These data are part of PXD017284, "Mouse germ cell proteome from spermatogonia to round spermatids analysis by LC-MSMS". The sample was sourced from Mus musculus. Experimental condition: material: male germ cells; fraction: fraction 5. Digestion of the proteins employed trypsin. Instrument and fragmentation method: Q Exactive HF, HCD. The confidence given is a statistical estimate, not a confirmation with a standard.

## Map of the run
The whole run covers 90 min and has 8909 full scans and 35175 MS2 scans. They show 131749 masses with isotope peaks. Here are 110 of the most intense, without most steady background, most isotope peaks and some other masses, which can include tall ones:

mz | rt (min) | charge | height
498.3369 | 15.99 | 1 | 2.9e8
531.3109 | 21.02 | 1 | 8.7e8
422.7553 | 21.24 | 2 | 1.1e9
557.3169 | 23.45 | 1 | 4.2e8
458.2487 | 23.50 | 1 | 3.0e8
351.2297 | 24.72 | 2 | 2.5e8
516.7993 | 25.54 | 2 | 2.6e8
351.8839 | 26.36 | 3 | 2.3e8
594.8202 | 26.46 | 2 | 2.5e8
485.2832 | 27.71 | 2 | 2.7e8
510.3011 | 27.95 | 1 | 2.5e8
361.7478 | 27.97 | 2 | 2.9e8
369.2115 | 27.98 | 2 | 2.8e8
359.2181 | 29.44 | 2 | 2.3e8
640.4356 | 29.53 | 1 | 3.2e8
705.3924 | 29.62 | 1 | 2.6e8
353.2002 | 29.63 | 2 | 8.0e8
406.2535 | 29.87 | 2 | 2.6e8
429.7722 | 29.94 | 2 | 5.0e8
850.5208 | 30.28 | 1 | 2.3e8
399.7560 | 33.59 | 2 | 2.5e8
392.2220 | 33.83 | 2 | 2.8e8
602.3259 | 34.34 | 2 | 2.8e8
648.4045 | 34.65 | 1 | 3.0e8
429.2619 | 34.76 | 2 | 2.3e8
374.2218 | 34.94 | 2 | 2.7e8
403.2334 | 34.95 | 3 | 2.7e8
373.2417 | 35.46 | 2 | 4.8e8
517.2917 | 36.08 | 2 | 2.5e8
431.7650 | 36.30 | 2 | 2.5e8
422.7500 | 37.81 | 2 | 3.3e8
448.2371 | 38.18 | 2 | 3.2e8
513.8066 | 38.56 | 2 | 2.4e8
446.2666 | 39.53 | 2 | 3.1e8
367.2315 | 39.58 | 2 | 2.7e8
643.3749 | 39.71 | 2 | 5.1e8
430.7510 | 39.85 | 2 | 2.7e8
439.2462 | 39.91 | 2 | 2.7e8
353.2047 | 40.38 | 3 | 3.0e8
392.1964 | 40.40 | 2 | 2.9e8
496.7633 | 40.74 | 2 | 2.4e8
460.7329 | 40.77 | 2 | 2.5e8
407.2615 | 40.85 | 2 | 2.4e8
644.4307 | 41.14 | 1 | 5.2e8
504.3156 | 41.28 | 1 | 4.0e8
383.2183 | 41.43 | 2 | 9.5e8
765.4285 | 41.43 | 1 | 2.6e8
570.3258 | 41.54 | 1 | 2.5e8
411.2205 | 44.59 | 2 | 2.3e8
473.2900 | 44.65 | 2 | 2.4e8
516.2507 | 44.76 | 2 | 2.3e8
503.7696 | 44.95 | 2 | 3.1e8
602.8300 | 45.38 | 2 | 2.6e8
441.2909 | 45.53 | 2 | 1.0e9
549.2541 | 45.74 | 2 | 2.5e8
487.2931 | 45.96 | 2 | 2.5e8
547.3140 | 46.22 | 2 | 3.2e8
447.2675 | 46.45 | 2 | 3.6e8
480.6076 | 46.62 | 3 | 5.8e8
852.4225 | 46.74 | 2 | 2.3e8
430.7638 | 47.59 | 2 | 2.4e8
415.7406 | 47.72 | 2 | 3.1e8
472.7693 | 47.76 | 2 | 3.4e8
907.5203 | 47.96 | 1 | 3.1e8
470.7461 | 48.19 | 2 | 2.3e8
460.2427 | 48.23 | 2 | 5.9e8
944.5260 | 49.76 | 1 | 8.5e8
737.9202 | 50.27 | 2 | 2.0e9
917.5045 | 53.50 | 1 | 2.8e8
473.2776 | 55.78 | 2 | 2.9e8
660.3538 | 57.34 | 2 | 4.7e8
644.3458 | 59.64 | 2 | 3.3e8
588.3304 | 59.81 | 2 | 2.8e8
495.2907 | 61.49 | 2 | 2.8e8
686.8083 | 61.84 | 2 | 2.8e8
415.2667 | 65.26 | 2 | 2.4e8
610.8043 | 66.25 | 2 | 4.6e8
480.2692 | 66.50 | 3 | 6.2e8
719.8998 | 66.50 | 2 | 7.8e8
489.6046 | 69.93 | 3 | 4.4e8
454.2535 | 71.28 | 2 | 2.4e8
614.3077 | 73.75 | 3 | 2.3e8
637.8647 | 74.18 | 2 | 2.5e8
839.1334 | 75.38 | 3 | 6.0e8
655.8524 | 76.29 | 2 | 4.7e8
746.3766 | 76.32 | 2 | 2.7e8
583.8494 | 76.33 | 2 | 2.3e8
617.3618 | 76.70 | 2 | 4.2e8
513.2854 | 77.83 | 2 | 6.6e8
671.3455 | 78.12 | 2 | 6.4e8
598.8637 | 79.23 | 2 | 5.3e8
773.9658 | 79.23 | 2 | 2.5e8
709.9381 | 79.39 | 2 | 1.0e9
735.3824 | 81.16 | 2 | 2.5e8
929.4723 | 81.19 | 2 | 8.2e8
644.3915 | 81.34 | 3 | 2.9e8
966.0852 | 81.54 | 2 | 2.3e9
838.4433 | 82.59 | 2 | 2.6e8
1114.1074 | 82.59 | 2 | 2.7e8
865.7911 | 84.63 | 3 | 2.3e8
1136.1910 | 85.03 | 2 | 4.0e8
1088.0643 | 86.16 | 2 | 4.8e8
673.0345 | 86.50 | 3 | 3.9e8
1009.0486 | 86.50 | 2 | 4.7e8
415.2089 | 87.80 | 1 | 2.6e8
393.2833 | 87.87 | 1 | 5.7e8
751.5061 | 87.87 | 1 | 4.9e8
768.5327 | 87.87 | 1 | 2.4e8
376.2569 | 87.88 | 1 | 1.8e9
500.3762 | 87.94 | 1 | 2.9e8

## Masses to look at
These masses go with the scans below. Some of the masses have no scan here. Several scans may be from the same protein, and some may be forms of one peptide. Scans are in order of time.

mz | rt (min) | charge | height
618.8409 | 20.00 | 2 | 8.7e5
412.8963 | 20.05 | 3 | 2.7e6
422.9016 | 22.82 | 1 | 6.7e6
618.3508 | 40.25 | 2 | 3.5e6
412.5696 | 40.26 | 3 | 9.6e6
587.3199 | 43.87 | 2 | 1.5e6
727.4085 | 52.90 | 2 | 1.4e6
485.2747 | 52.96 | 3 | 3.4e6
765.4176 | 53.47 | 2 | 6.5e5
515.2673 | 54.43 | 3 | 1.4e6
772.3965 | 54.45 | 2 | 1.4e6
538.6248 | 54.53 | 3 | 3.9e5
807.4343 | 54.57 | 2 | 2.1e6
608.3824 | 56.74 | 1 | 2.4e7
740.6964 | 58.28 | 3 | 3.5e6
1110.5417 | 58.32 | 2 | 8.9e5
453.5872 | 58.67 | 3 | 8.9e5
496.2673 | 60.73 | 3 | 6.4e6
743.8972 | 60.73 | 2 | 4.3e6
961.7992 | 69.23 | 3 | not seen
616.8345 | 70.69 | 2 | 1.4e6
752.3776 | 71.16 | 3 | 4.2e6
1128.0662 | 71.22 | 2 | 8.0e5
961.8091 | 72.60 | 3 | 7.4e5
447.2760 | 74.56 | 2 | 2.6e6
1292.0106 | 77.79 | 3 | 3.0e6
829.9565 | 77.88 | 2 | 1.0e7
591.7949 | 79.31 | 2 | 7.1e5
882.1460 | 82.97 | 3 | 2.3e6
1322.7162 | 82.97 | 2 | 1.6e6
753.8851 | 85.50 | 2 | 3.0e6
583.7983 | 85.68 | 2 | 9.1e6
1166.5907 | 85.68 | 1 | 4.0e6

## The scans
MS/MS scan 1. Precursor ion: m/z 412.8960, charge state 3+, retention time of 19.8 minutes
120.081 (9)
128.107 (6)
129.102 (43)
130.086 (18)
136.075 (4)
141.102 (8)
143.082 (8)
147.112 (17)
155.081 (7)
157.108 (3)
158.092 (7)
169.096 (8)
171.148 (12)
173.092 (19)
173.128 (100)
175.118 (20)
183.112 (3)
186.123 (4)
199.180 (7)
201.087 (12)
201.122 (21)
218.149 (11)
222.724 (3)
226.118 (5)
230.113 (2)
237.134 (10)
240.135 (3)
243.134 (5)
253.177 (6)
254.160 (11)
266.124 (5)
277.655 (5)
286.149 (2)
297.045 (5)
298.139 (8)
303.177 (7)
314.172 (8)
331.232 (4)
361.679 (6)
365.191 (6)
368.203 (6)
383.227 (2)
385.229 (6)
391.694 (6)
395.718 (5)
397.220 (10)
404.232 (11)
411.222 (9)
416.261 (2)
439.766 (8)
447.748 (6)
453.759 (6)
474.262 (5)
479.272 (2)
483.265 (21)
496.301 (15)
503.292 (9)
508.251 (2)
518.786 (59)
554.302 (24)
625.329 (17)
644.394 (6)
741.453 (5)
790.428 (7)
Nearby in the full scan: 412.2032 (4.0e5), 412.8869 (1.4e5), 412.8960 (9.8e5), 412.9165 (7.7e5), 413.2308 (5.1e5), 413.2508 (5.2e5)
Putative IDs:
#1 SLAASPRPPQGR (0.98)
Protein: Dolichol-phosphate mannosyltransferase subunit 1 (Dpm1, O70152)
Annotated peaks:
y1	175.118
y5	554.302
y5++	277.655
y7++	404.232
y8++	447.748
y9++	483.265
y10++	518.786
b2	201.122
y1-H2O	157.108
y1-NH3	158.092
y7-NH3	790.428
y7-NH3++	395.718
y9-H2O++	474.262
b2-H2O	183.112
a2	173.128
int AA	143.082
int PQ	226.118
int AAS	230.113
int RPPQ	479.272
Probable co-eluting peptide: RPNKPAELIAK (3+), giving y1 147.112, y2 218.149, b2 254.160, y3 331.232, b3 368.203, b4 496.301, y6 644.394, y7 741.453

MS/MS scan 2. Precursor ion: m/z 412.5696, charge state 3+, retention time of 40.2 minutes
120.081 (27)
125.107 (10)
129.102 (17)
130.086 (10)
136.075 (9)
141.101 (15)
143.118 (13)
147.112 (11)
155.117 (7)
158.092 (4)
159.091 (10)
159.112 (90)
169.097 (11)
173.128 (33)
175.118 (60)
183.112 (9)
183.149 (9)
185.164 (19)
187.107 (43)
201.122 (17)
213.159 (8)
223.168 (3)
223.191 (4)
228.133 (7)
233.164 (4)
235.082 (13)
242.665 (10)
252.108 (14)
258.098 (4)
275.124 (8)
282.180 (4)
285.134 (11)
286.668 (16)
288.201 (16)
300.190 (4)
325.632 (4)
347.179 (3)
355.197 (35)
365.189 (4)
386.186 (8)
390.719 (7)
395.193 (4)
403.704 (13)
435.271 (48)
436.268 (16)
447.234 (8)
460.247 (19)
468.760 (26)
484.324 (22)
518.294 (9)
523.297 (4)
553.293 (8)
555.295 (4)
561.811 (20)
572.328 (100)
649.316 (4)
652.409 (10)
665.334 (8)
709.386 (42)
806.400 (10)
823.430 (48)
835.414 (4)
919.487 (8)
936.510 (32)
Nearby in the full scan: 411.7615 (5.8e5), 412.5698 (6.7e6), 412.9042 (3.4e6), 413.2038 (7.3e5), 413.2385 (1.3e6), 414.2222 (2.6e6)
Putative IDs:
#1 LSVLNHHFIR (0.99)
Protein: GPI inositol-deacylase (Pgap1, Q3UUQ7)
Annotated peaks:
y1	175.118
y2	288.201
y3	435.271
y4	572.328
y4++	286.668
y5	709.386
y5++	355.197
y6	823.430
y7	936.510
y7++	468.760
y8++	518.294
y9++	561.811
b2	201.122
b3	300.190
y1-NH3	158.092
y6-NH3	806.400
y6-NH3++	403.704
y7-NH3	919.487
y7-NH3++	460.247
y9-NH3++	553.293
b2-H2O	183.112
b3-H2O	282.180
a2	173.128
int SV-CO	159.112
int SV-H2O	169.097
int VL-CO	185.164
int SV	187.107
int VL	213.159
int LN	228.133
int NH	252.108
int HH	275.124
int HF	285.134
int LNH	365.189
imm F	120.081

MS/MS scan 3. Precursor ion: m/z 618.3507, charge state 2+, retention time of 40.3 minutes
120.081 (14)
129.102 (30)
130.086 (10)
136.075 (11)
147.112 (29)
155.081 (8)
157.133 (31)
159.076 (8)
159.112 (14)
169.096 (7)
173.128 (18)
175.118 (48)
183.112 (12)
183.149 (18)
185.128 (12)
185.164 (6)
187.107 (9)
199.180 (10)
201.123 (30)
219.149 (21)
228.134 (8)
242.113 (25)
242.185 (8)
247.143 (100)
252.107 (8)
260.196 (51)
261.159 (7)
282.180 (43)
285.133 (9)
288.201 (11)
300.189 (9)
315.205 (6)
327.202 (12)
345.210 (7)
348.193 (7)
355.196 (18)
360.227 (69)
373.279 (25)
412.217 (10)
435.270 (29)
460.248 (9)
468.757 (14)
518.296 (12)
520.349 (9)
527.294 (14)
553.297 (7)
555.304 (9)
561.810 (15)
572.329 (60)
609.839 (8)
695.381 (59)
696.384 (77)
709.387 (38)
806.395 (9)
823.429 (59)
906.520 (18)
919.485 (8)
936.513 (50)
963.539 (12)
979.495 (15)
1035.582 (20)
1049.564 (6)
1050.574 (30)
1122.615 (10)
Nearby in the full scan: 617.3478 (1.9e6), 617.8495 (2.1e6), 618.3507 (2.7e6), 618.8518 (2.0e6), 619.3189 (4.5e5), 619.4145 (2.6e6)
Same neutral mass as scan 2, at another charge and at about the same time. Recurring here: that scan's y4, y5, y5++, y6, y7, y7++, y8++ and y9++.
Putative IDs:
#1 LSVLNHHFIR (0.99)
Protein: GPI inositol-deacylase (Pgap1, Q3UUQ7)
Annotated peaks:
y1	175.118
y2	288.201
y3	435.270
y4	572.329
y5	709.387
y5++	355.196
y6	823.429
y6++	412.217
y7	936.513
y7++	468.757
y8	1035.582
y8++	518.296
y9	1122.615
y9++	561.810
b2	201.123
b3	300.189
y4-NH3	555.304
y6-NH3	806.395
y7-NH3	919.485
y7-NH3++	460.248
y9-NH3++	553.297
b2-H2O	183.112
b3-H2O	282.180
a2	173.128
prec-NH3++	609.839
int SV-CO	159.112
int SV-H2O	169.096
int SV	187.107
int LN	228.134
int NH	252.107
int FI	261.159
int HF	285.133
int VLN	327.202
imm F	120.081

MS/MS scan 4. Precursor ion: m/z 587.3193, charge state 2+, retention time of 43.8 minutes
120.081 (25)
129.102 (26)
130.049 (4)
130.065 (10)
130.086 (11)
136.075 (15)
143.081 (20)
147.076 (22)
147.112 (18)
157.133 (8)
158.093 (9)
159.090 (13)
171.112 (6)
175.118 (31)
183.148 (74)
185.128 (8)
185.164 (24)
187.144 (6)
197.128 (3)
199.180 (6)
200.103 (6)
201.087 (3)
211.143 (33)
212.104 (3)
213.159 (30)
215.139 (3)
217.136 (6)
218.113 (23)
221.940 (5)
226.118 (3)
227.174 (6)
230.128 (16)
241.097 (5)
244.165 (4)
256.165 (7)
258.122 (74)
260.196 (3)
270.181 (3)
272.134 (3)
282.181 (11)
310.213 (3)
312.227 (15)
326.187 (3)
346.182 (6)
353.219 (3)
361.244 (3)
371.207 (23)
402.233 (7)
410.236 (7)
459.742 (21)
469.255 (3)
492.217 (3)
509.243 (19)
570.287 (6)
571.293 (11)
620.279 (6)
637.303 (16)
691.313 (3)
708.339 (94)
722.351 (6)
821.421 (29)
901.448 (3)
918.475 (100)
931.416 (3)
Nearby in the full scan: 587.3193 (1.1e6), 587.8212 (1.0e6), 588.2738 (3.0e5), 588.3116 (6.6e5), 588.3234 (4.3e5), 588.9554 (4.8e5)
Putative IDs:
#1 AALPIAQYGNR (0.99)
Protein: Probable ATP-dependent RNA helicase DHX34 (Dhx34, Q9DBV3)
Annotated peaks:
y1	175.118
y3	346.182
y4	509.243
y5	637.303
y6	708.339
y7	821.421
y8	918.475
y8++	459.742
b2	143.081
b3	256.165
b4	353.219
y1-NH3	158.093
y2-NH3	272.134
y4-NH3	492.217
y5-NH3	620.279
y6-NH3	691.313
y8-NH3	901.448
int ALP	282.181
int PIAQ	410.236
imm Y	136.075

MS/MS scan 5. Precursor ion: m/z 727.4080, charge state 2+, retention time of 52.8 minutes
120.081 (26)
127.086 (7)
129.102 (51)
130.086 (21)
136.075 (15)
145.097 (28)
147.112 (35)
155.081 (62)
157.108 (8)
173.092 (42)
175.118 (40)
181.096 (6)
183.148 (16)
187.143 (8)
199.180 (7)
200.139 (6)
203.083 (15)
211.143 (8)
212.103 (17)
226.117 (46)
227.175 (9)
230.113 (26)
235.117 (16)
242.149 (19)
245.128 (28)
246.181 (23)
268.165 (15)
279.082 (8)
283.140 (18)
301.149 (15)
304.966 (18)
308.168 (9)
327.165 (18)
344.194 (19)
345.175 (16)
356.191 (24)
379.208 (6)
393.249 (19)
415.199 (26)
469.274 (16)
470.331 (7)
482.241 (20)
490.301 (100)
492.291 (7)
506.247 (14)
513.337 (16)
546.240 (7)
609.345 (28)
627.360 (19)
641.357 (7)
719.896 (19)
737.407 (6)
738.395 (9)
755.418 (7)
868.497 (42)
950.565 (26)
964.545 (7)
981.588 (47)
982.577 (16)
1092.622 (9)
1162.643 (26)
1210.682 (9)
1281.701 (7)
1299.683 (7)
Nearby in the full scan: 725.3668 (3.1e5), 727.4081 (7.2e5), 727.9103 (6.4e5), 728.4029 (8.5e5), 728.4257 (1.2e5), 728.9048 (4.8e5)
Putative IDs:
#1 ATATQLLQHPFVK (0.99)
Protein: Serine/threonine-protein kinase 4 (Stk4, Q9JI11)
Annotated peaks:
y1	147.112
y2	246.181
y3	393.249
y4	490.301
y5	627.360
y6	755.418
y7	868.497
y8	981.588
y10	1210.682
b2	173.092
b4	345.175
y1-H2O	129.102
y1-NH3	130.086
y6-NH3	738.395
y9-NH3	1092.622
b2-H2O	155.081
b3-H2O	226.117
b4-H2O	327.165
a2	145.097
int LL-CO	199.180
int TQ-H2O	212.103
int LL	227.175
int TQ	230.113
int HP	235.117
int QL	242.149
int PF	245.128
int ATQ-H2O	283.140
int ATQ	301.149
int PFV	344.194
int LQH	379.208
int LLQH	492.291
imm F	120.081

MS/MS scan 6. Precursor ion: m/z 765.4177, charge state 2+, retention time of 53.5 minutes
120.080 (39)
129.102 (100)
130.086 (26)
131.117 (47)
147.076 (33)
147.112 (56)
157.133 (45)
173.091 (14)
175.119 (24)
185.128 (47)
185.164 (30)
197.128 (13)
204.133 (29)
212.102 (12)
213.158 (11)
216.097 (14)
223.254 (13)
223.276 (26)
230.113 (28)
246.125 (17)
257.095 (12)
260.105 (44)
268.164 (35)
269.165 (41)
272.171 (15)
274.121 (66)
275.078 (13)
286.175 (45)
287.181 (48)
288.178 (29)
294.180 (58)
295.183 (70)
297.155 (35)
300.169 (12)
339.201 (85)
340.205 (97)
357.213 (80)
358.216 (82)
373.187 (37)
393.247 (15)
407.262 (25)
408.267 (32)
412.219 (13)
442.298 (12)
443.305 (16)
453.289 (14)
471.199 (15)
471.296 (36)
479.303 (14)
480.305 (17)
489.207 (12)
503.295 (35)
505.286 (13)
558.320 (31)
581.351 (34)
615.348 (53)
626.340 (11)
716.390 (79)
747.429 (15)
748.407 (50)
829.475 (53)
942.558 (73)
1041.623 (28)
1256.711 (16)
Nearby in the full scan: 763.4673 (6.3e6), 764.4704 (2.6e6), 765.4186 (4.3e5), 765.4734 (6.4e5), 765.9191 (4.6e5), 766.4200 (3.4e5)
Putative IDs:
#1 LC[Carbamidomethyl]NTVLITGPTGVGK (0.99)
Protein: ATPase family AAA domain-containing protein 5 (Atad5, Q4QY64)
Annotated peaks:
y1	147.112
y2	204.133
y6	558.320
y7	615.348
y8	716.390
y9	829.475
y10	942.558
y11	1041.623
y13	1256.711
b2	274.121
b4	489.207
y1-H2O	129.102
y1-NH3	130.086
y3-NH3	286.175
b4-H2O	471.199
a2	246.125
int PTGVG	412.219

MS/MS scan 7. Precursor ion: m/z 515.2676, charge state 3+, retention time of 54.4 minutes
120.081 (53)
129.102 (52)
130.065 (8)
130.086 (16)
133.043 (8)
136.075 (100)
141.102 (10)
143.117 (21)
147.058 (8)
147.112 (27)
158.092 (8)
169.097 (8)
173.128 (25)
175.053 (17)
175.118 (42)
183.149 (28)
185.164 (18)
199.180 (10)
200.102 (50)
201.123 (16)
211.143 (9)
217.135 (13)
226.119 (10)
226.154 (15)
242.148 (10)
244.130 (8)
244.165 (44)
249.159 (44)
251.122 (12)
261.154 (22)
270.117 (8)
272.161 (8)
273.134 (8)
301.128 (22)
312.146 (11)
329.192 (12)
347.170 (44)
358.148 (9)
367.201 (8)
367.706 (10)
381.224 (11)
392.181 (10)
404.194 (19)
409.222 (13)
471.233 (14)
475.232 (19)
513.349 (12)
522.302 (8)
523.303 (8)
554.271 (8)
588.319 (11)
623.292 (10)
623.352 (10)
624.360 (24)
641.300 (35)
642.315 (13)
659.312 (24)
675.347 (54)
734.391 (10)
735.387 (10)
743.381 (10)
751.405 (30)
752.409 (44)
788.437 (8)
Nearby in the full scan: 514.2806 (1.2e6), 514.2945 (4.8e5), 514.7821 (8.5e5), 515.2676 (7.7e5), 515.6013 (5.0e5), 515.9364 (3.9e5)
Putative IDs:
#1 HYGITSPISLAC[Carbamidomethyl]PK (0.99)
Protein: Poly(A) polymerase gamma (Papolg, Q6PCL9)
Annotated peaks:
y1	147.112
y2	244.165
y3	404.194
y4	475.232
y5	588.319
y6	675.347
y7	788.437
b2	301.128
b3	358.148
b4	471.233
b6	659.312
y1-H2O	129.102
y1-NH3	130.086
y2-H2O	226.154
b5-H2O	554.271
b6-H2O	641.300
a2	273.134
int GIT	272.161
imm C(cam)	133.043
imm Y	136.075

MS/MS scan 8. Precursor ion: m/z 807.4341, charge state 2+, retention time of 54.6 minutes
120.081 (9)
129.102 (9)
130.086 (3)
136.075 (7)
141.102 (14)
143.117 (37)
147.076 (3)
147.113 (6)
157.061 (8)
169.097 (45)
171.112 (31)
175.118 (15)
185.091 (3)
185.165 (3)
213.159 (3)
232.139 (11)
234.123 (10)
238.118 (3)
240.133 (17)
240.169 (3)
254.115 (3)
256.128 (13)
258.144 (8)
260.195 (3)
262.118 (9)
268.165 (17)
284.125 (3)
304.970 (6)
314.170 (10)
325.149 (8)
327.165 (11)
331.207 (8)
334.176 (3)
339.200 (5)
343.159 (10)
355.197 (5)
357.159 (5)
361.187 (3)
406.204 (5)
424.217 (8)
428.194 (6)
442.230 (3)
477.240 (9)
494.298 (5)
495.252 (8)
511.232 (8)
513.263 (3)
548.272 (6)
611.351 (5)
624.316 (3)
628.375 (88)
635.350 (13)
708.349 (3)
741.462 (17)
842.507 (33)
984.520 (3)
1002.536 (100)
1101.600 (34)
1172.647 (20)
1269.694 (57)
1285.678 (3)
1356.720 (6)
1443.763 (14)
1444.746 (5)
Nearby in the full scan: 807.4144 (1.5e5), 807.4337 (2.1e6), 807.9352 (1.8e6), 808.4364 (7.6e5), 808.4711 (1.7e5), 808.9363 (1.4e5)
Putative IDs:
#1 AVSSPAVC[Carbamidomethyl]TIPTVVGR (0.99)
Protein: Poly(A) polymerase gamma (Papolg, Q6PCL9)
Annotated peaks:
y1	175.118
y2	232.139
y3	331.207
y6	628.375
y7	741.462
y8	842.507
y9	1002.536
y10	1101.600
y11	1172.647
y12	1269.694
y12++	635.350
y13	1356.720
y14	1443.763
b2	171.112
b3	258.144
b5	442.230
b6	513.263
y6-NH3	611.351
y9-H2O	984.520
b3-H2O	240.133
b4-H2O	327.165
b5-H2O	424.217
b6-H2O	495.252
a2	143.117
int PA-CO	141.102
int PA	169.097
int SP	185.091
int SPA-H2O	238.118
int SPA	256.128
int PAV	268.165
int SSPA	343.159
int SPAV	355.197
int PAVC[Carbamidomethyl]	428.194

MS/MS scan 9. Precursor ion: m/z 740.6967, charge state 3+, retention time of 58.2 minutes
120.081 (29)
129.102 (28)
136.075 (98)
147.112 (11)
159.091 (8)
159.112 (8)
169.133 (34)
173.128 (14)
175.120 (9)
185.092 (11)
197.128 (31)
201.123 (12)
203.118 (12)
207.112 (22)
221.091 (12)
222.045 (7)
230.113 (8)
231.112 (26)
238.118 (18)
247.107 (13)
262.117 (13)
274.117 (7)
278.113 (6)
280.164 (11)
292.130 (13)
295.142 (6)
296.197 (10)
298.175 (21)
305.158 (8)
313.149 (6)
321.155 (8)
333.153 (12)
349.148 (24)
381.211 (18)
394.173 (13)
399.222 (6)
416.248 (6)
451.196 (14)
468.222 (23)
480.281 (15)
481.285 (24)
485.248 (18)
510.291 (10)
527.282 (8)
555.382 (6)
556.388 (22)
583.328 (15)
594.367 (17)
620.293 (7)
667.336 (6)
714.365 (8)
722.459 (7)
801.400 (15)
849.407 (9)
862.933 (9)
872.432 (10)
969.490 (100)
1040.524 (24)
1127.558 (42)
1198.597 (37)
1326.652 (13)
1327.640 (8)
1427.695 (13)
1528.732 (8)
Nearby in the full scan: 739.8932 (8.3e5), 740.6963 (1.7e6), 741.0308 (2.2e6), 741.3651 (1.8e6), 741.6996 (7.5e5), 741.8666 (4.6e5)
Putative IDs:
#1 GAYGFPVTTQASAPASMGHLTR (0.99)
Protein: ATPase family AAA domain-containing protein 5 (Atad5, Q4QY64)
Annotated peaks:
y1	175.120
y5	583.328
y6	714.365
y7	801.400
y8	872.432
y9	969.490
y9++	485.248
y10	1040.524
y11	1127.558
y12	1198.597
y13	1326.652
y14	1427.695
y15	1528.732
y17++	862.933
b3	292.130
b4	349.148
b3-H2O	274.117
a4	321.155
int PV-CO	169.133
int VT-CO	173.128
int PV	197.128
int VT	201.123
int YG	221.091
int TQ	230.113
int PVT-H2O	280.164
int PVT	298.175
int PVTT	399.222
int PVTTQ	527.282
imm F	120.081
imm Y	136.075

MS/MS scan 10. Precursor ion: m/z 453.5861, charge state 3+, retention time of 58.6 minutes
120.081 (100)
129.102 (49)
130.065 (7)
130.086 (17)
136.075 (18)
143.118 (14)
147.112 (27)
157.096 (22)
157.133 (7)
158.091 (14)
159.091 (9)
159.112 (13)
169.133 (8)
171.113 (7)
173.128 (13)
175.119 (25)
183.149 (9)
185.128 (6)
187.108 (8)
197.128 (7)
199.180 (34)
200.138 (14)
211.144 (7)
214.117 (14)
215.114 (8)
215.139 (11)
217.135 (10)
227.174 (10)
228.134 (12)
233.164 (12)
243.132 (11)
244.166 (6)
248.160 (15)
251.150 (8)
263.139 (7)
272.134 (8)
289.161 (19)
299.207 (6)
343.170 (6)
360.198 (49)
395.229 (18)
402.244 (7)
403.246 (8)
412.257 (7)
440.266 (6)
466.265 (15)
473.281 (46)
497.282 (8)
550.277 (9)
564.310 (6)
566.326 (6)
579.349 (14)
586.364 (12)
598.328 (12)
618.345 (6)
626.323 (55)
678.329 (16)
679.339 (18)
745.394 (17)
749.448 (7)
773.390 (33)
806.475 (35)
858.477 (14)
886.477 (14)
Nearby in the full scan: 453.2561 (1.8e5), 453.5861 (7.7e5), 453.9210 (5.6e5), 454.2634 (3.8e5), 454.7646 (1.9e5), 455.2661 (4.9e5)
Putative IDs:
#1 RSPVGEFLLAGGR (0.99)
Protein: Tuberin (Tsc2, Q61037)
Annotated peaks:
y1	175.119
y3	289.161
y4	360.198
y5	473.281
y6	586.364
b5	497.282
b6	626.323
b7	773.390
b8	886.477
b11++	564.310
y1-NH3	158.091
y2-NH3	215.114
y3-NH3	272.134
y4-NH3	343.170
a6	598.328
a7	745.394
a8	858.477
imm F	120.081
Probable co-eluting peptide: VGGLLAFTK (2+), giving y1 147.112, b2 157.096, b3 214.117, y2 248.160, y3 395.229, y4 466.265, y5 579.349, y7 749.448, y8 806.475

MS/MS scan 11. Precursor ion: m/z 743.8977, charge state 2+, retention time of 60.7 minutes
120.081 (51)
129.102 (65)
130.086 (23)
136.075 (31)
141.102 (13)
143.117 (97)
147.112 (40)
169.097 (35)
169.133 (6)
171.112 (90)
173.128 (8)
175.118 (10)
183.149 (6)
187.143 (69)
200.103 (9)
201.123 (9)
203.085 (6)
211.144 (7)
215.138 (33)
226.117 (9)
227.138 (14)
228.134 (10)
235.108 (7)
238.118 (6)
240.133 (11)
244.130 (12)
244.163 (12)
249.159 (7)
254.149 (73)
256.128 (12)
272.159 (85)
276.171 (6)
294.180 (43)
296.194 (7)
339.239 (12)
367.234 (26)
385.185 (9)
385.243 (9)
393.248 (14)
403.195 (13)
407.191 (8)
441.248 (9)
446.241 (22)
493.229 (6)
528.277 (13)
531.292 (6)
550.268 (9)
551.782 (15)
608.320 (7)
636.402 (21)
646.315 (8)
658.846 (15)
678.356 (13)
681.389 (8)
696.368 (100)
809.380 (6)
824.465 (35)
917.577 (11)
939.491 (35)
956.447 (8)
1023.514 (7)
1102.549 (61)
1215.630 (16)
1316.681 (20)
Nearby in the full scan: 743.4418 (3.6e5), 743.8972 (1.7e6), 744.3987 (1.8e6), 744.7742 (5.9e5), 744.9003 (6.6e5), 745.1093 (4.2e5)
Putative IDs:
#1 AVTLYDKPASFFK (0.99)
Protein: Chitobiosyldiphosphodolichol beta-mannosyltransferase (Alg1, Q921Q3)
Annotated peaks:
y1	147.112
y2	294.180
y3	441.248
y4	528.277
y6	696.368
y7	824.465
y8	939.491
y9	1102.549
y9++	551.782
y10	1215.630
y10++	608.320
y11	1316.681
y11++	658.846
b2	171.112
b3	272.159
b4	385.243
y1-H2O	129.102
y1-NH3	130.086
y2-H2O	276.171
y6-H2O	678.356
b3-H2O	254.149
b4-H2O	367.234
a2	143.117
a3	244.163
int PA-CO	141.102
int PA	169.097
int VT-CO	173.128
int TL-CO	187.143
int VT	201.123
int TL	215.138
int SF	235.108
int PAS-H2O	238.118
int DK	244.130
int PAS	256.128
int PASF	403.195
int YDK	407.191
int TLYD	493.229
int PASFF	550.268
imm F	120.081
imm Y	136.075

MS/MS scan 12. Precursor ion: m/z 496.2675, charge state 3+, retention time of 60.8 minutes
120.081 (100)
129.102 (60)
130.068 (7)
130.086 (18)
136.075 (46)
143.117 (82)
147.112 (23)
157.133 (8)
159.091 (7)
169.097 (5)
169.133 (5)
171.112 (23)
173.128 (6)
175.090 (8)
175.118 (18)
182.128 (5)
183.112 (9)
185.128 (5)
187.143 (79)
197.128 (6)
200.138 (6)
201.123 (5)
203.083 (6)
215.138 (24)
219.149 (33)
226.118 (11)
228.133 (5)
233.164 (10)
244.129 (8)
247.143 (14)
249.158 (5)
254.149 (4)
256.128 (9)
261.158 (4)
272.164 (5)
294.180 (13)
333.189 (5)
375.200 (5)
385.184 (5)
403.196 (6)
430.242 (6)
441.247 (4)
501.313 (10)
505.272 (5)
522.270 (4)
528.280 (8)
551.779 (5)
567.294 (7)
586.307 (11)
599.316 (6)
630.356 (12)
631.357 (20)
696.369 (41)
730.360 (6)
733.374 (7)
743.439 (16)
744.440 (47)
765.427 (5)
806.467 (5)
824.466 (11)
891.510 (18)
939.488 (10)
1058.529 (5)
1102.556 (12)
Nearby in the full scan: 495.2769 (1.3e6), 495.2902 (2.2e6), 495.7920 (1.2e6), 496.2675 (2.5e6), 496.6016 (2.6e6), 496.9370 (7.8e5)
The same neutral mass as scan 11, at another charge and at about the same time. Shared peaks include scan 11's y2, y3, y4, y6, y7, y8, y9 and y9++.
Putative IDs:
#1 AVTLYDKPASFFK (0.99)
Protein: Chitobiosyldiphosphodolichol beta-mannosyltransferase (Alg1, Q921Q3)
Annotated peaks:
y1	147.112
y2	294.180
y3	441.247
y4	528.280
y5	599.316
y6	696.369
y7	824.466
y8	939.488
y9	1102.556
y9++	551.779
b2	171.112
y1-H2O	129.102
y1-NH3	130.086
y4-NH3++	256.128
b3-H2O	254.149
a2	143.117
int PA	169.097
int VT-CO	173.128
int VT-H2O	183.112
int TL-CO	187.143
int TL-H2O	197.128
int VT	201.123
int TL	215.138
int DK	244.129
int PASF	403.196
imm F	120.081
imm Y	136.075

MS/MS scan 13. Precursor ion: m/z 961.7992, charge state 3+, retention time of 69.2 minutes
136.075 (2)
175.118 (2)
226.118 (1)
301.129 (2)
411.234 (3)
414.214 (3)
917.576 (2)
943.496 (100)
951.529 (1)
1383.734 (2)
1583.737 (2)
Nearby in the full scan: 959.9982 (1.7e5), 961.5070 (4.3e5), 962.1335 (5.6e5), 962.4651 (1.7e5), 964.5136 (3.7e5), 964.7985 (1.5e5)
Putative IDs:
#1 YHLMPIITPAYPQQN[Deamidated]STYNVSTSTR (0.25)
#2 YHLMPIITPAYPQQNSTYN[Deamidated]VSTSTR (0.25)
#3 other (0.50)
Protein: Poly(A) polymerase gamma (Papolg, Q6PCL9), if the peptide is right
Annotated peaks (best match):
y1	175.118
y14	1583.737
b2	301.129
b3	414.214
b8-H2O	951.529
imm Y	136.075

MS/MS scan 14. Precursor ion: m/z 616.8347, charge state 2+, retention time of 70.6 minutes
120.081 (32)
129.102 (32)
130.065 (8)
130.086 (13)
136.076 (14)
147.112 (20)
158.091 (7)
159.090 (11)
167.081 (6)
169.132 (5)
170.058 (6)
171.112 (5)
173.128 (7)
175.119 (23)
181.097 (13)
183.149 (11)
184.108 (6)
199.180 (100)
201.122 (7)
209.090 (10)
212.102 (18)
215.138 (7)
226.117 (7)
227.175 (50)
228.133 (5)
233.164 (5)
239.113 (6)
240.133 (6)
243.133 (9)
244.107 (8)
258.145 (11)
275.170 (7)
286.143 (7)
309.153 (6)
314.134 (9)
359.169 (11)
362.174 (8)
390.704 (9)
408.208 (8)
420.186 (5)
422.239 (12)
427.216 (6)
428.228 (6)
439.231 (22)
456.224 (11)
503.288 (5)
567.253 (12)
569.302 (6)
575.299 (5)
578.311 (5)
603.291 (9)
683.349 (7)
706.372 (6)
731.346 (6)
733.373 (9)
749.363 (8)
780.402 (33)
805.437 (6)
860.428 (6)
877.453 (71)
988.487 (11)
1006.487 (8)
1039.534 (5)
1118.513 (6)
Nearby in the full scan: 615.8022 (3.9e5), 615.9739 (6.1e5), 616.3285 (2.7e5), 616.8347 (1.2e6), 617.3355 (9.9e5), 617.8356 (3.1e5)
Putative IDs:
#1 LLEPPNFFQK (0.99)
Protein: Poly(A) polymerase gamma (Papolg, Q6PCL9)
Annotated peaks:
y1	147.112
y2	275.170
y3	422.239
y4	569.302
y5	683.349
y6	780.402
y6++	390.704
y7	877.453
y7++	439.231
y8	1006.487
b2	227.175
y1-H2O	129.102
y1-NH3	130.086
y2-NH3	258.145
y7-NH3	860.428
y8-H2O	988.487
a2	199.180
int PN-CO	184.108
int PN	212.102
int LE-CO	215.138
int LE	243.133
int PPN	309.153
int PNF	359.169
int PPNF	456.224
int PPNFF	603.291
int PPNFFQ	731.346
imm F	120.081

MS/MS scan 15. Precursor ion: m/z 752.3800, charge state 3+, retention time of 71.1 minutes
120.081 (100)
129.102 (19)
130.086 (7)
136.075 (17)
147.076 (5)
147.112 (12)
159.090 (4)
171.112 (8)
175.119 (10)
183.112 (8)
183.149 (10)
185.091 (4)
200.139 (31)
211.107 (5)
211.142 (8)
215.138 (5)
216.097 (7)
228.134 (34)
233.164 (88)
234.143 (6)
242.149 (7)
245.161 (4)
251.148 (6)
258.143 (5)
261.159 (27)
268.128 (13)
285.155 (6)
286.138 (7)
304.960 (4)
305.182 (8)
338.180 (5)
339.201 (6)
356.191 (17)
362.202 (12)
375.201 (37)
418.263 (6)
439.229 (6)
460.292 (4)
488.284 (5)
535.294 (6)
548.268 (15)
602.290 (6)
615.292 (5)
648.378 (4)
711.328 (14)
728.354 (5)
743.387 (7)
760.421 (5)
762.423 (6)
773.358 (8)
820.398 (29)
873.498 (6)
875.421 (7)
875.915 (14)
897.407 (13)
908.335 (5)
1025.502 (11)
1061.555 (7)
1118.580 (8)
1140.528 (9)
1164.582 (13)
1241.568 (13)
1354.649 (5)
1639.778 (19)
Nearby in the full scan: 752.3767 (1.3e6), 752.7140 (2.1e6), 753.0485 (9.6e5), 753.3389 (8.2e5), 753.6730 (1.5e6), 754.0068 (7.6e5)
Putative IDs:
#1 FINLQPSTLTDKWYGESQK (0.99)
Protein: Outer mitochondrial transmembrane helix translocase (Atad1, Q9D5T0)
Annotated peaks:
y1	147.112
y3	362.202
y5	548.268
y6	711.328
y7	897.407
y8	1025.502
y9	1140.528
y10	1241.568
y11	1354.649
y12++	728.354
y14	1639.778
y14++	820.398
b2	261.159
b3	375.201
b4	488.284
y1-H2O	129.102
y1-NH3	130.086
y2-NH3	258.143
y15-H2O++	875.421
y15-NH3++	875.915
a2	233.164
a4	460.292
int PS	185.091
int IN-CO	200.139
int TL	215.138
int SQ	216.097
int IN	228.134
int LQ	242.149
int PST-H2O	268.128
int PST	286.138
int LQP	339.201
int NLQ	356.191
int PSTLTD	615.292
imm F	120.081
imm Y	136.075
imm W	159.090

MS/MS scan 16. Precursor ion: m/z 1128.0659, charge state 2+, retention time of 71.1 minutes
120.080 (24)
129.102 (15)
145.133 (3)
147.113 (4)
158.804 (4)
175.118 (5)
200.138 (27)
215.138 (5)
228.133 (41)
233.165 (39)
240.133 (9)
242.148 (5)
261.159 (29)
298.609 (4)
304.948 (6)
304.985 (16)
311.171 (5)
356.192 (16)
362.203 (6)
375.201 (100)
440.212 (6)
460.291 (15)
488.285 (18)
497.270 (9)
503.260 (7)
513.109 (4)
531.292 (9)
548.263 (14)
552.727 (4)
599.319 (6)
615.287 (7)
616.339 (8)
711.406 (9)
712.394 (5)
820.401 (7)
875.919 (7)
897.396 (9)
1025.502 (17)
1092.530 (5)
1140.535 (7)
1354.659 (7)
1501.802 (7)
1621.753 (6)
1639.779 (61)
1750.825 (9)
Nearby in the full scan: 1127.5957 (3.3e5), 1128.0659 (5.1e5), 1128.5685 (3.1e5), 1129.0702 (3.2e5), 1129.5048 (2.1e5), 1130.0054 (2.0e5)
The same neutral mass as scan 15, in a different charge state and at about the same time. Shared peaks include scan 15's y3, y5, y7, y8, y9, y11, y14 and y14++.
Putative IDs:
#1 FINLQPSTLTDKWYGESQK (0.99)
Protein: Outer mitochondrial transmembrane helix translocase (Atad1, Q9D5T0)
Annotated peaks:
y1	147.113
y3	362.203
y5	548.263
y7	897.396
y8	1025.502
y9	1140.535
y11	1354.659
y14	1639.779
y14++	820.401
b2	261.159
b3	375.201
b4	488.285
b5	616.339
y1-H2O	129.102
y15-NH3	1750.825
y15-NH3++	875.919
b5-NH3	599.319
a2	233.165
a4	460.291
int IN-CO	200.138
int TL	215.138
int IN	228.133
int LQ	242.148
int NLQ	356.192
imm F	120.080

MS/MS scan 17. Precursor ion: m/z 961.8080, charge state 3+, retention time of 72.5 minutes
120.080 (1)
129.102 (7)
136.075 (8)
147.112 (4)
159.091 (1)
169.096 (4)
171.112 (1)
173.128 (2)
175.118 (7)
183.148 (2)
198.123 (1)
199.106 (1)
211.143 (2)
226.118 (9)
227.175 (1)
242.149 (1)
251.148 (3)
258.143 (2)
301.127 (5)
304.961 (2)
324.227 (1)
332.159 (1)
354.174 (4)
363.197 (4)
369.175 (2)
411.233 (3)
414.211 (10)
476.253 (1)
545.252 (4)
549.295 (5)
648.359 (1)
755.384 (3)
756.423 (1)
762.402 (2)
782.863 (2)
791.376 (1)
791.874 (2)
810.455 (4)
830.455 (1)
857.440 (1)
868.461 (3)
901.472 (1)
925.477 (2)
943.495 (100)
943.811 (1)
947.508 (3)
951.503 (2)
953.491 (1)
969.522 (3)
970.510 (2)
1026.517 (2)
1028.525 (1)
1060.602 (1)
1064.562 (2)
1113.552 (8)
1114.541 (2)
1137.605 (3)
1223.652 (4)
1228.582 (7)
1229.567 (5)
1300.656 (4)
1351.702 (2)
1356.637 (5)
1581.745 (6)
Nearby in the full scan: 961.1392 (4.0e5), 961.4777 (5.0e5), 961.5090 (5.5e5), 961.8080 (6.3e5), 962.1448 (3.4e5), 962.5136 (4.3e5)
Putative IDs:
#1 YHLMPIITPAYPQQNSTYNVSTSTR via the M+1 peak (0.90)
Protein: Poly(A) polymerase gamma (Papolg, Q6PCL9)
Annotated peaks:
y1	175.118
y3	363.197
y11	1229.567
y14++	791.874
b2	301.127
b3	414.211
b4	545.252
b6	755.384
b7	868.461
b8	969.522
b10	1137.605
b11	1300.656
y14-H2O++	782.863
b8-H2O	951.503
b8-H2O++	476.253
int PII	324.227
int PAY	332.159
int PQQ	354.174
imm Y	136.075

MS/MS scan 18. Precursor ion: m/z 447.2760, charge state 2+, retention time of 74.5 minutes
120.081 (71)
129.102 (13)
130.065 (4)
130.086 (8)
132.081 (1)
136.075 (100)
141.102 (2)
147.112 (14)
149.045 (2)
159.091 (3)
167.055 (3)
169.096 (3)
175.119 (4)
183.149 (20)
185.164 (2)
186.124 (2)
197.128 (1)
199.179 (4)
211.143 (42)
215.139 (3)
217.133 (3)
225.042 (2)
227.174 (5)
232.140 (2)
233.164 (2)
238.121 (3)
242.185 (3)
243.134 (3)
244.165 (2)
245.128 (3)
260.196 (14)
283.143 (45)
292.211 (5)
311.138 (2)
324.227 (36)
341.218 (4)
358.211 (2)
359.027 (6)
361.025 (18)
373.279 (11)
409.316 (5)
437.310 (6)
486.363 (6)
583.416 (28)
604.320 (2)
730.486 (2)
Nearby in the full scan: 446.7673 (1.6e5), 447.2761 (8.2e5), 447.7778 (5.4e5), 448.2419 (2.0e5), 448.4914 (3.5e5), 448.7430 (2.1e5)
Putative IDs:
#1 YFPLLLK (0.99)
Protein: ATPase family AAA domain-containing protein 5 (Atad5, Q4QY64)
Annotated peaks:
y1	147.112
y2	260.196
y3	373.279
y4	486.363
y5	583.416
y5++	292.211
y6	730.486
b2	311.138
y1-H2O	129.102
y1-NH3	130.086
y2-H2O	242.185
a2	283.143
int PL-CO	183.149
int LL-CO	199.179
int PL	211.143
int FP-CO	217.133
int LL	227.174
int FP	245.128
int PLL	324.227
int FPL	358.211
int PLLL	437.310
imm F	120.081
imm Y	136.075

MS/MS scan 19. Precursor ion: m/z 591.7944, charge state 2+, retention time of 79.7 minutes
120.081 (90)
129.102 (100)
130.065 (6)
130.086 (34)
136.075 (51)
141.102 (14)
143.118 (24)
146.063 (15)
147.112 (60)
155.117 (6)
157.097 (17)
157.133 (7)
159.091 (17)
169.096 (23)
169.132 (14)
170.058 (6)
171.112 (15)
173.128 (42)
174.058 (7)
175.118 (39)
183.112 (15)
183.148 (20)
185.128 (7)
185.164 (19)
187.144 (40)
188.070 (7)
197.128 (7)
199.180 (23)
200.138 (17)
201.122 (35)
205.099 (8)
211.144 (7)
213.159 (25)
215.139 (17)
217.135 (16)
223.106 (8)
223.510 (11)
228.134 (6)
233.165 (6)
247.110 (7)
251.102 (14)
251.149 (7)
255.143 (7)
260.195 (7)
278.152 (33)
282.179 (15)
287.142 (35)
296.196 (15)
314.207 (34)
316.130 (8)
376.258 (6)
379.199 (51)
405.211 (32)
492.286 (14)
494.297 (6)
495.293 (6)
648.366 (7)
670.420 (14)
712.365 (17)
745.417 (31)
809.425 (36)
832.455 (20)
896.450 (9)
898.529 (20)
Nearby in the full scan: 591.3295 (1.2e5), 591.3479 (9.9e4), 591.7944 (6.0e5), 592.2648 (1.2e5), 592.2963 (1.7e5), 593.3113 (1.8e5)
Putative IDs:
#1 [Acetyl]-MLSPAM[Oxidation]SFLK (0.99)
Protein: Methylosome subunit pICln (Clns1a, Q923F1)
Annotated peaks:
y1	147.112
y2	260.195
y4	494.297
y6	712.365
y7	809.425
y7++	405.211
y8	896.450
b1	174.058
b2	287.142
y1-H2O	129.102
y1-NH3	130.086
y6-CH4SO	648.366
y7-CH4SO	745.417
y8-CH4SO	832.455
a1	146.063
int PAM[Oxidation]	316.130
imm F	120.081

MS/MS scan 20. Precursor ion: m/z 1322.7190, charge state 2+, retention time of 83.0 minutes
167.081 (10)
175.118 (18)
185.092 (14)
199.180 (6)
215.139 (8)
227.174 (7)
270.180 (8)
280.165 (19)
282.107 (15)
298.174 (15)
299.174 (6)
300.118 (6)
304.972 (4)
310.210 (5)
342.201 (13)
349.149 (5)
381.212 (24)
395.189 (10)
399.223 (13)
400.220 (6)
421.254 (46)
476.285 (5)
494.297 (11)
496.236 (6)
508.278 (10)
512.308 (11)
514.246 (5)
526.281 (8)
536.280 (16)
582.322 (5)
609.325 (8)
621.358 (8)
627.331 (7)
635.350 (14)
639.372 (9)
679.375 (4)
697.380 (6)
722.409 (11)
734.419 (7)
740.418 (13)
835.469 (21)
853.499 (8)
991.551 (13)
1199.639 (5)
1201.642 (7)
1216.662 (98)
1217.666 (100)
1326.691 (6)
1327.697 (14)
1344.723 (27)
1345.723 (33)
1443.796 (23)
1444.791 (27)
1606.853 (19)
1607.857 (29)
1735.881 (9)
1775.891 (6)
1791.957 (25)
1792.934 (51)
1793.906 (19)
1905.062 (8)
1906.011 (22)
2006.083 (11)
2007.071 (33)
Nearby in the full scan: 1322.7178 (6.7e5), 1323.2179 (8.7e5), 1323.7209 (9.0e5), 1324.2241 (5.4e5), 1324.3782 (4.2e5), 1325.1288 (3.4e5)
Putative IDs:
#1 LLDPSITLGQYVQPQGVTVVDFVR (0.99)
Protein: Elongation factor Ts, mitochondrial (Tsfm, Q9CZR8)
Annotated peaks:
y1	175.118
y3	421.254
y4	536.280
y5	635.350
y6	734.419
y7	835.469
y9	991.551
y11	1216.662
y12	1344.723
y13	1443.796
y13++	722.409
y14	1606.853
y16	1791.957
y18	2006.083
b2	227.174
b3	342.201
b5	526.281
b6	639.372
b7	740.418
b8	853.499
b11	1201.642
y11-NH3	1199.639
y12-NH3	1327.697
b5-H2O	508.278
b6-H2O	621.358
b17-NH3	1792.934
a2	199.180
int PS-H2O	167.081
int PS	185.092
int IT	215.139
int PSI-H2O	280.165
int DPS-H2O	282.107
int PSI	298.174
int DPS	300.118
int GQY	349.149
int PSIT	399.223
int TLGQ	400.220
int PSITL	512.308
int PQGVTV	582.322
y11 isotope	1217.666
y12 isotope	1345.723
y13 isotope	1444.791
y14 isotope	1607.857

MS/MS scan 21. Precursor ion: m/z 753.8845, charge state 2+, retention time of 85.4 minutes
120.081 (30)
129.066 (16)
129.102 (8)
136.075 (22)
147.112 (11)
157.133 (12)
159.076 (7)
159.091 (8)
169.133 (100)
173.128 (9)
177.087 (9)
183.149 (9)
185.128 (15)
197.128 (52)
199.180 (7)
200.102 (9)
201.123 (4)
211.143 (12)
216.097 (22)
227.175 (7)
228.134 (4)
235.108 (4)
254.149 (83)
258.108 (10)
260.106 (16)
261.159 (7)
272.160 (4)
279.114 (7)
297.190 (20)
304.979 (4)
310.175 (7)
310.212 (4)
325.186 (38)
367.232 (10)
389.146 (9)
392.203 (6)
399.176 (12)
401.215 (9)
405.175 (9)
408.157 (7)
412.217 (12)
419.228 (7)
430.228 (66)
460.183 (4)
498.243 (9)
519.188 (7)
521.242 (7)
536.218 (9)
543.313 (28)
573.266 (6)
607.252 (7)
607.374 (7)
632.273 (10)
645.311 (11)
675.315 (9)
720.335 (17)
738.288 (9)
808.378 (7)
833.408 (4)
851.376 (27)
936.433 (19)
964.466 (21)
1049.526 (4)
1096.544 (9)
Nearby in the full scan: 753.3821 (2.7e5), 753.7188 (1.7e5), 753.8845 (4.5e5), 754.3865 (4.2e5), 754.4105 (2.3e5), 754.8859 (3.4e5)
Putative IDs:
#1 LAMQEFMILPVGAS (0.99)
Protein: Alpha-enolase (Eno1, P17182) (or a close relative)
Annotated peaks:
y2	177.087
y5	430.228
y6	543.313
b2	185.128
b5	573.266
b6	720.335
b7	851.376
b8	964.466
y2-H2O	159.076
y3-H2O	216.097
y5-H2O	412.217
a2	157.133
int VGA	228.134
int PVG	254.149
int LPV	310.212
int PVGA	325.186
int LPVG	367.232
int MQE	389.146
int QEF	405.175
int EFM	408.157
int AMQE	460.183
int EFMI	521.242
int MQEF	536.218
imm F	120.081

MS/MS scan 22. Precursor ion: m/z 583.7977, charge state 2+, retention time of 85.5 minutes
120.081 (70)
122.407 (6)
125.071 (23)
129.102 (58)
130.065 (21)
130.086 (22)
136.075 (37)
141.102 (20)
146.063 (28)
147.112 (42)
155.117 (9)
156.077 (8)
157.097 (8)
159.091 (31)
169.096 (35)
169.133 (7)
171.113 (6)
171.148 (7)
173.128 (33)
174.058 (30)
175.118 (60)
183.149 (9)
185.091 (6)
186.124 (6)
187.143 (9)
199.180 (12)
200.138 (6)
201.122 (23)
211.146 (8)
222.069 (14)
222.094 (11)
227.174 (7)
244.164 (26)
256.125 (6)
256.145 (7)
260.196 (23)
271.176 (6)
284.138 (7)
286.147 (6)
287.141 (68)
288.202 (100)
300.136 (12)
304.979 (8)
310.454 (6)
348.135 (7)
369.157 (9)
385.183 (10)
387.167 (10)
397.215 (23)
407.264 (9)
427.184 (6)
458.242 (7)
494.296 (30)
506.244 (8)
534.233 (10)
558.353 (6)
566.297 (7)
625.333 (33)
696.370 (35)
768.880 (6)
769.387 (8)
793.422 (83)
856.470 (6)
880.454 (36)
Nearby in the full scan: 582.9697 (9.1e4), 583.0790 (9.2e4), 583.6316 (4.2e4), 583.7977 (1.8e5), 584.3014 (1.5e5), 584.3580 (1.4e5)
Compared with scan 19, the neutral mass is about 15.99 Da lighter. The peaks in common include scan 19's b1, b2, y1, y2 and y4. Shifted by that mass, divided by the ion's charge: scan 19's y6 to 696.370, y7 to 793.422, y7++ to 397.215, y8 to 880.454.
Putative IDs:
#1 [Acetyl]-MLSPAMSFLK (0.99)
Protein: Methylosome subunit pICln (Clns1a, Q923F1)
Annotated peaks:
y1	147.112
y2	260.196
y3	407.264
y4	494.296
y5	625.333
y6	696.370
y7	793.422
y7++	397.215
y8	880.454
b1	174.058
b2	287.141
y1-H2O	129.102
y1-NH3	130.086
a1	146.063
int PA-CO	141.102
int SP-CO	157.097
int PA	169.096
int LS-CO	173.128
int SP	185.091
int LS	201.122
int SPA	256.125
int PAM	300.136
int SPAM	387.167
int PAMSF	534.233
imm F	120.081

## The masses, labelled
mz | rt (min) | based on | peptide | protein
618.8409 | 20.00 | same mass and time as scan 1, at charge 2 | SLAASPRPPQGR | Dpm1
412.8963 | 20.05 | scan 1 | SLAASPRPPQGR | Dpm1
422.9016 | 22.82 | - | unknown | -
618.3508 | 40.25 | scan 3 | LSVLNHHFIR | Pgap1
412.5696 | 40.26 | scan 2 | LSVLNHHFIR | Pgap1
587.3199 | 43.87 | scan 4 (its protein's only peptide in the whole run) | AALPIAQYGNR | Dhx34 (rests on one peptide)
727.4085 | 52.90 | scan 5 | ATATQLLQHPFVK | Stk4
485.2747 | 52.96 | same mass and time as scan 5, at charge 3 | ATATQLLQHPFVK | Stk4
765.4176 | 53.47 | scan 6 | LC[Carbamidomethyl]NTVLITGPTGVGK | Atad5
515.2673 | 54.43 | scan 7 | HYGITSPISLAC[Carbamidomethyl]PK | Papolg
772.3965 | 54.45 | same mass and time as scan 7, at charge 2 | HYGITSPISLAC[Carbamidomethyl]PK | Papolg
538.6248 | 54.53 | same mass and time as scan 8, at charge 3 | AVSSPAVC[Carbamidomethyl]TIPTVVGR | Papolg
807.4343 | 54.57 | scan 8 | AVSSPAVC[Carbamidomethyl]TIPTVVGR | Papolg
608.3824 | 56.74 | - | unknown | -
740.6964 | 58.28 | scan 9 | GAYGFPVTTQASAPASMGHLTR | Atad5
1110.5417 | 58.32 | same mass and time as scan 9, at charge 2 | GAYGFPVTTQASAPASMGHLTR | Atad5
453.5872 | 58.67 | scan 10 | RSPVGEFLLAGGR | Tsc2
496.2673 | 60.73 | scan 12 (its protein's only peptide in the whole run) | AVTLYDKPASFFK | Alg1 (rests on one peptide)
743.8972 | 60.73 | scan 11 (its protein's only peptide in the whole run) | AVTLYDKPASFFK | Alg1 (rests on one peptide)
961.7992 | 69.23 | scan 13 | YHLMPIITPAYPQQN[Deamidated]STYNVSTSTR (only a guess) | Papolg, if the peptide is right
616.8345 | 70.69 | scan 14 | LLEPPNFFQK | Papolg
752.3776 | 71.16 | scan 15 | FINLQPSTLTDKWYGESQK | Atad1
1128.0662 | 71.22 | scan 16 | FINLQPSTLTDKWYGESQK | Atad1
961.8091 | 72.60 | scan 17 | YHLMPIITPAYPQQNSTYNVSTSTR via the M+1 peak | Papolg
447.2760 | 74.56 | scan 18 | YFPLLLK | Atad5
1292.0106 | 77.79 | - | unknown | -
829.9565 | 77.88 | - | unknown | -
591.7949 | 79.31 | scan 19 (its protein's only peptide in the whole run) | [Acetyl]-MLSPAM[Oxidation]SFLK | Clns1a (rests on one peptide)
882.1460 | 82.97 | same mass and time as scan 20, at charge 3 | LLDPSITLGQYVQPQGVTVVDFVR | Tsfm
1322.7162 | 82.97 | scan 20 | LLDPSITLGQYVQPQGVTVVDFVR | Tsfm
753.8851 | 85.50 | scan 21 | LAMQEFMILPVGAS | Eno1 (or a close relative)
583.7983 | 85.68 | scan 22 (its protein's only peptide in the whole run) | [Acetyl]-MLSPAMSFLK | Clns1a (rests on one peptide)
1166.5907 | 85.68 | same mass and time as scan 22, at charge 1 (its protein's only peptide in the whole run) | [Acetyl]-MLSPAMSFLK | Clns1a (rests on one peptide)

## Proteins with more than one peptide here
- Scans 6, 9 and 18: 3 peptides of ATPase family AAA domain-containing protein 5 (Atad5, Q4QY64). These scans cover residues 946-952, 1111-1125 and 1514-1535 of its 1826 residues.
- Scans 7, 8, 14 and 17: 4 peptides of Poly(A) polymerase gamma (Papolg, Q6PCL9). These scans cover residues 18-31, 309-333, 360-369 and 600-615 of its 739 residues. Scan 13 may belong here too.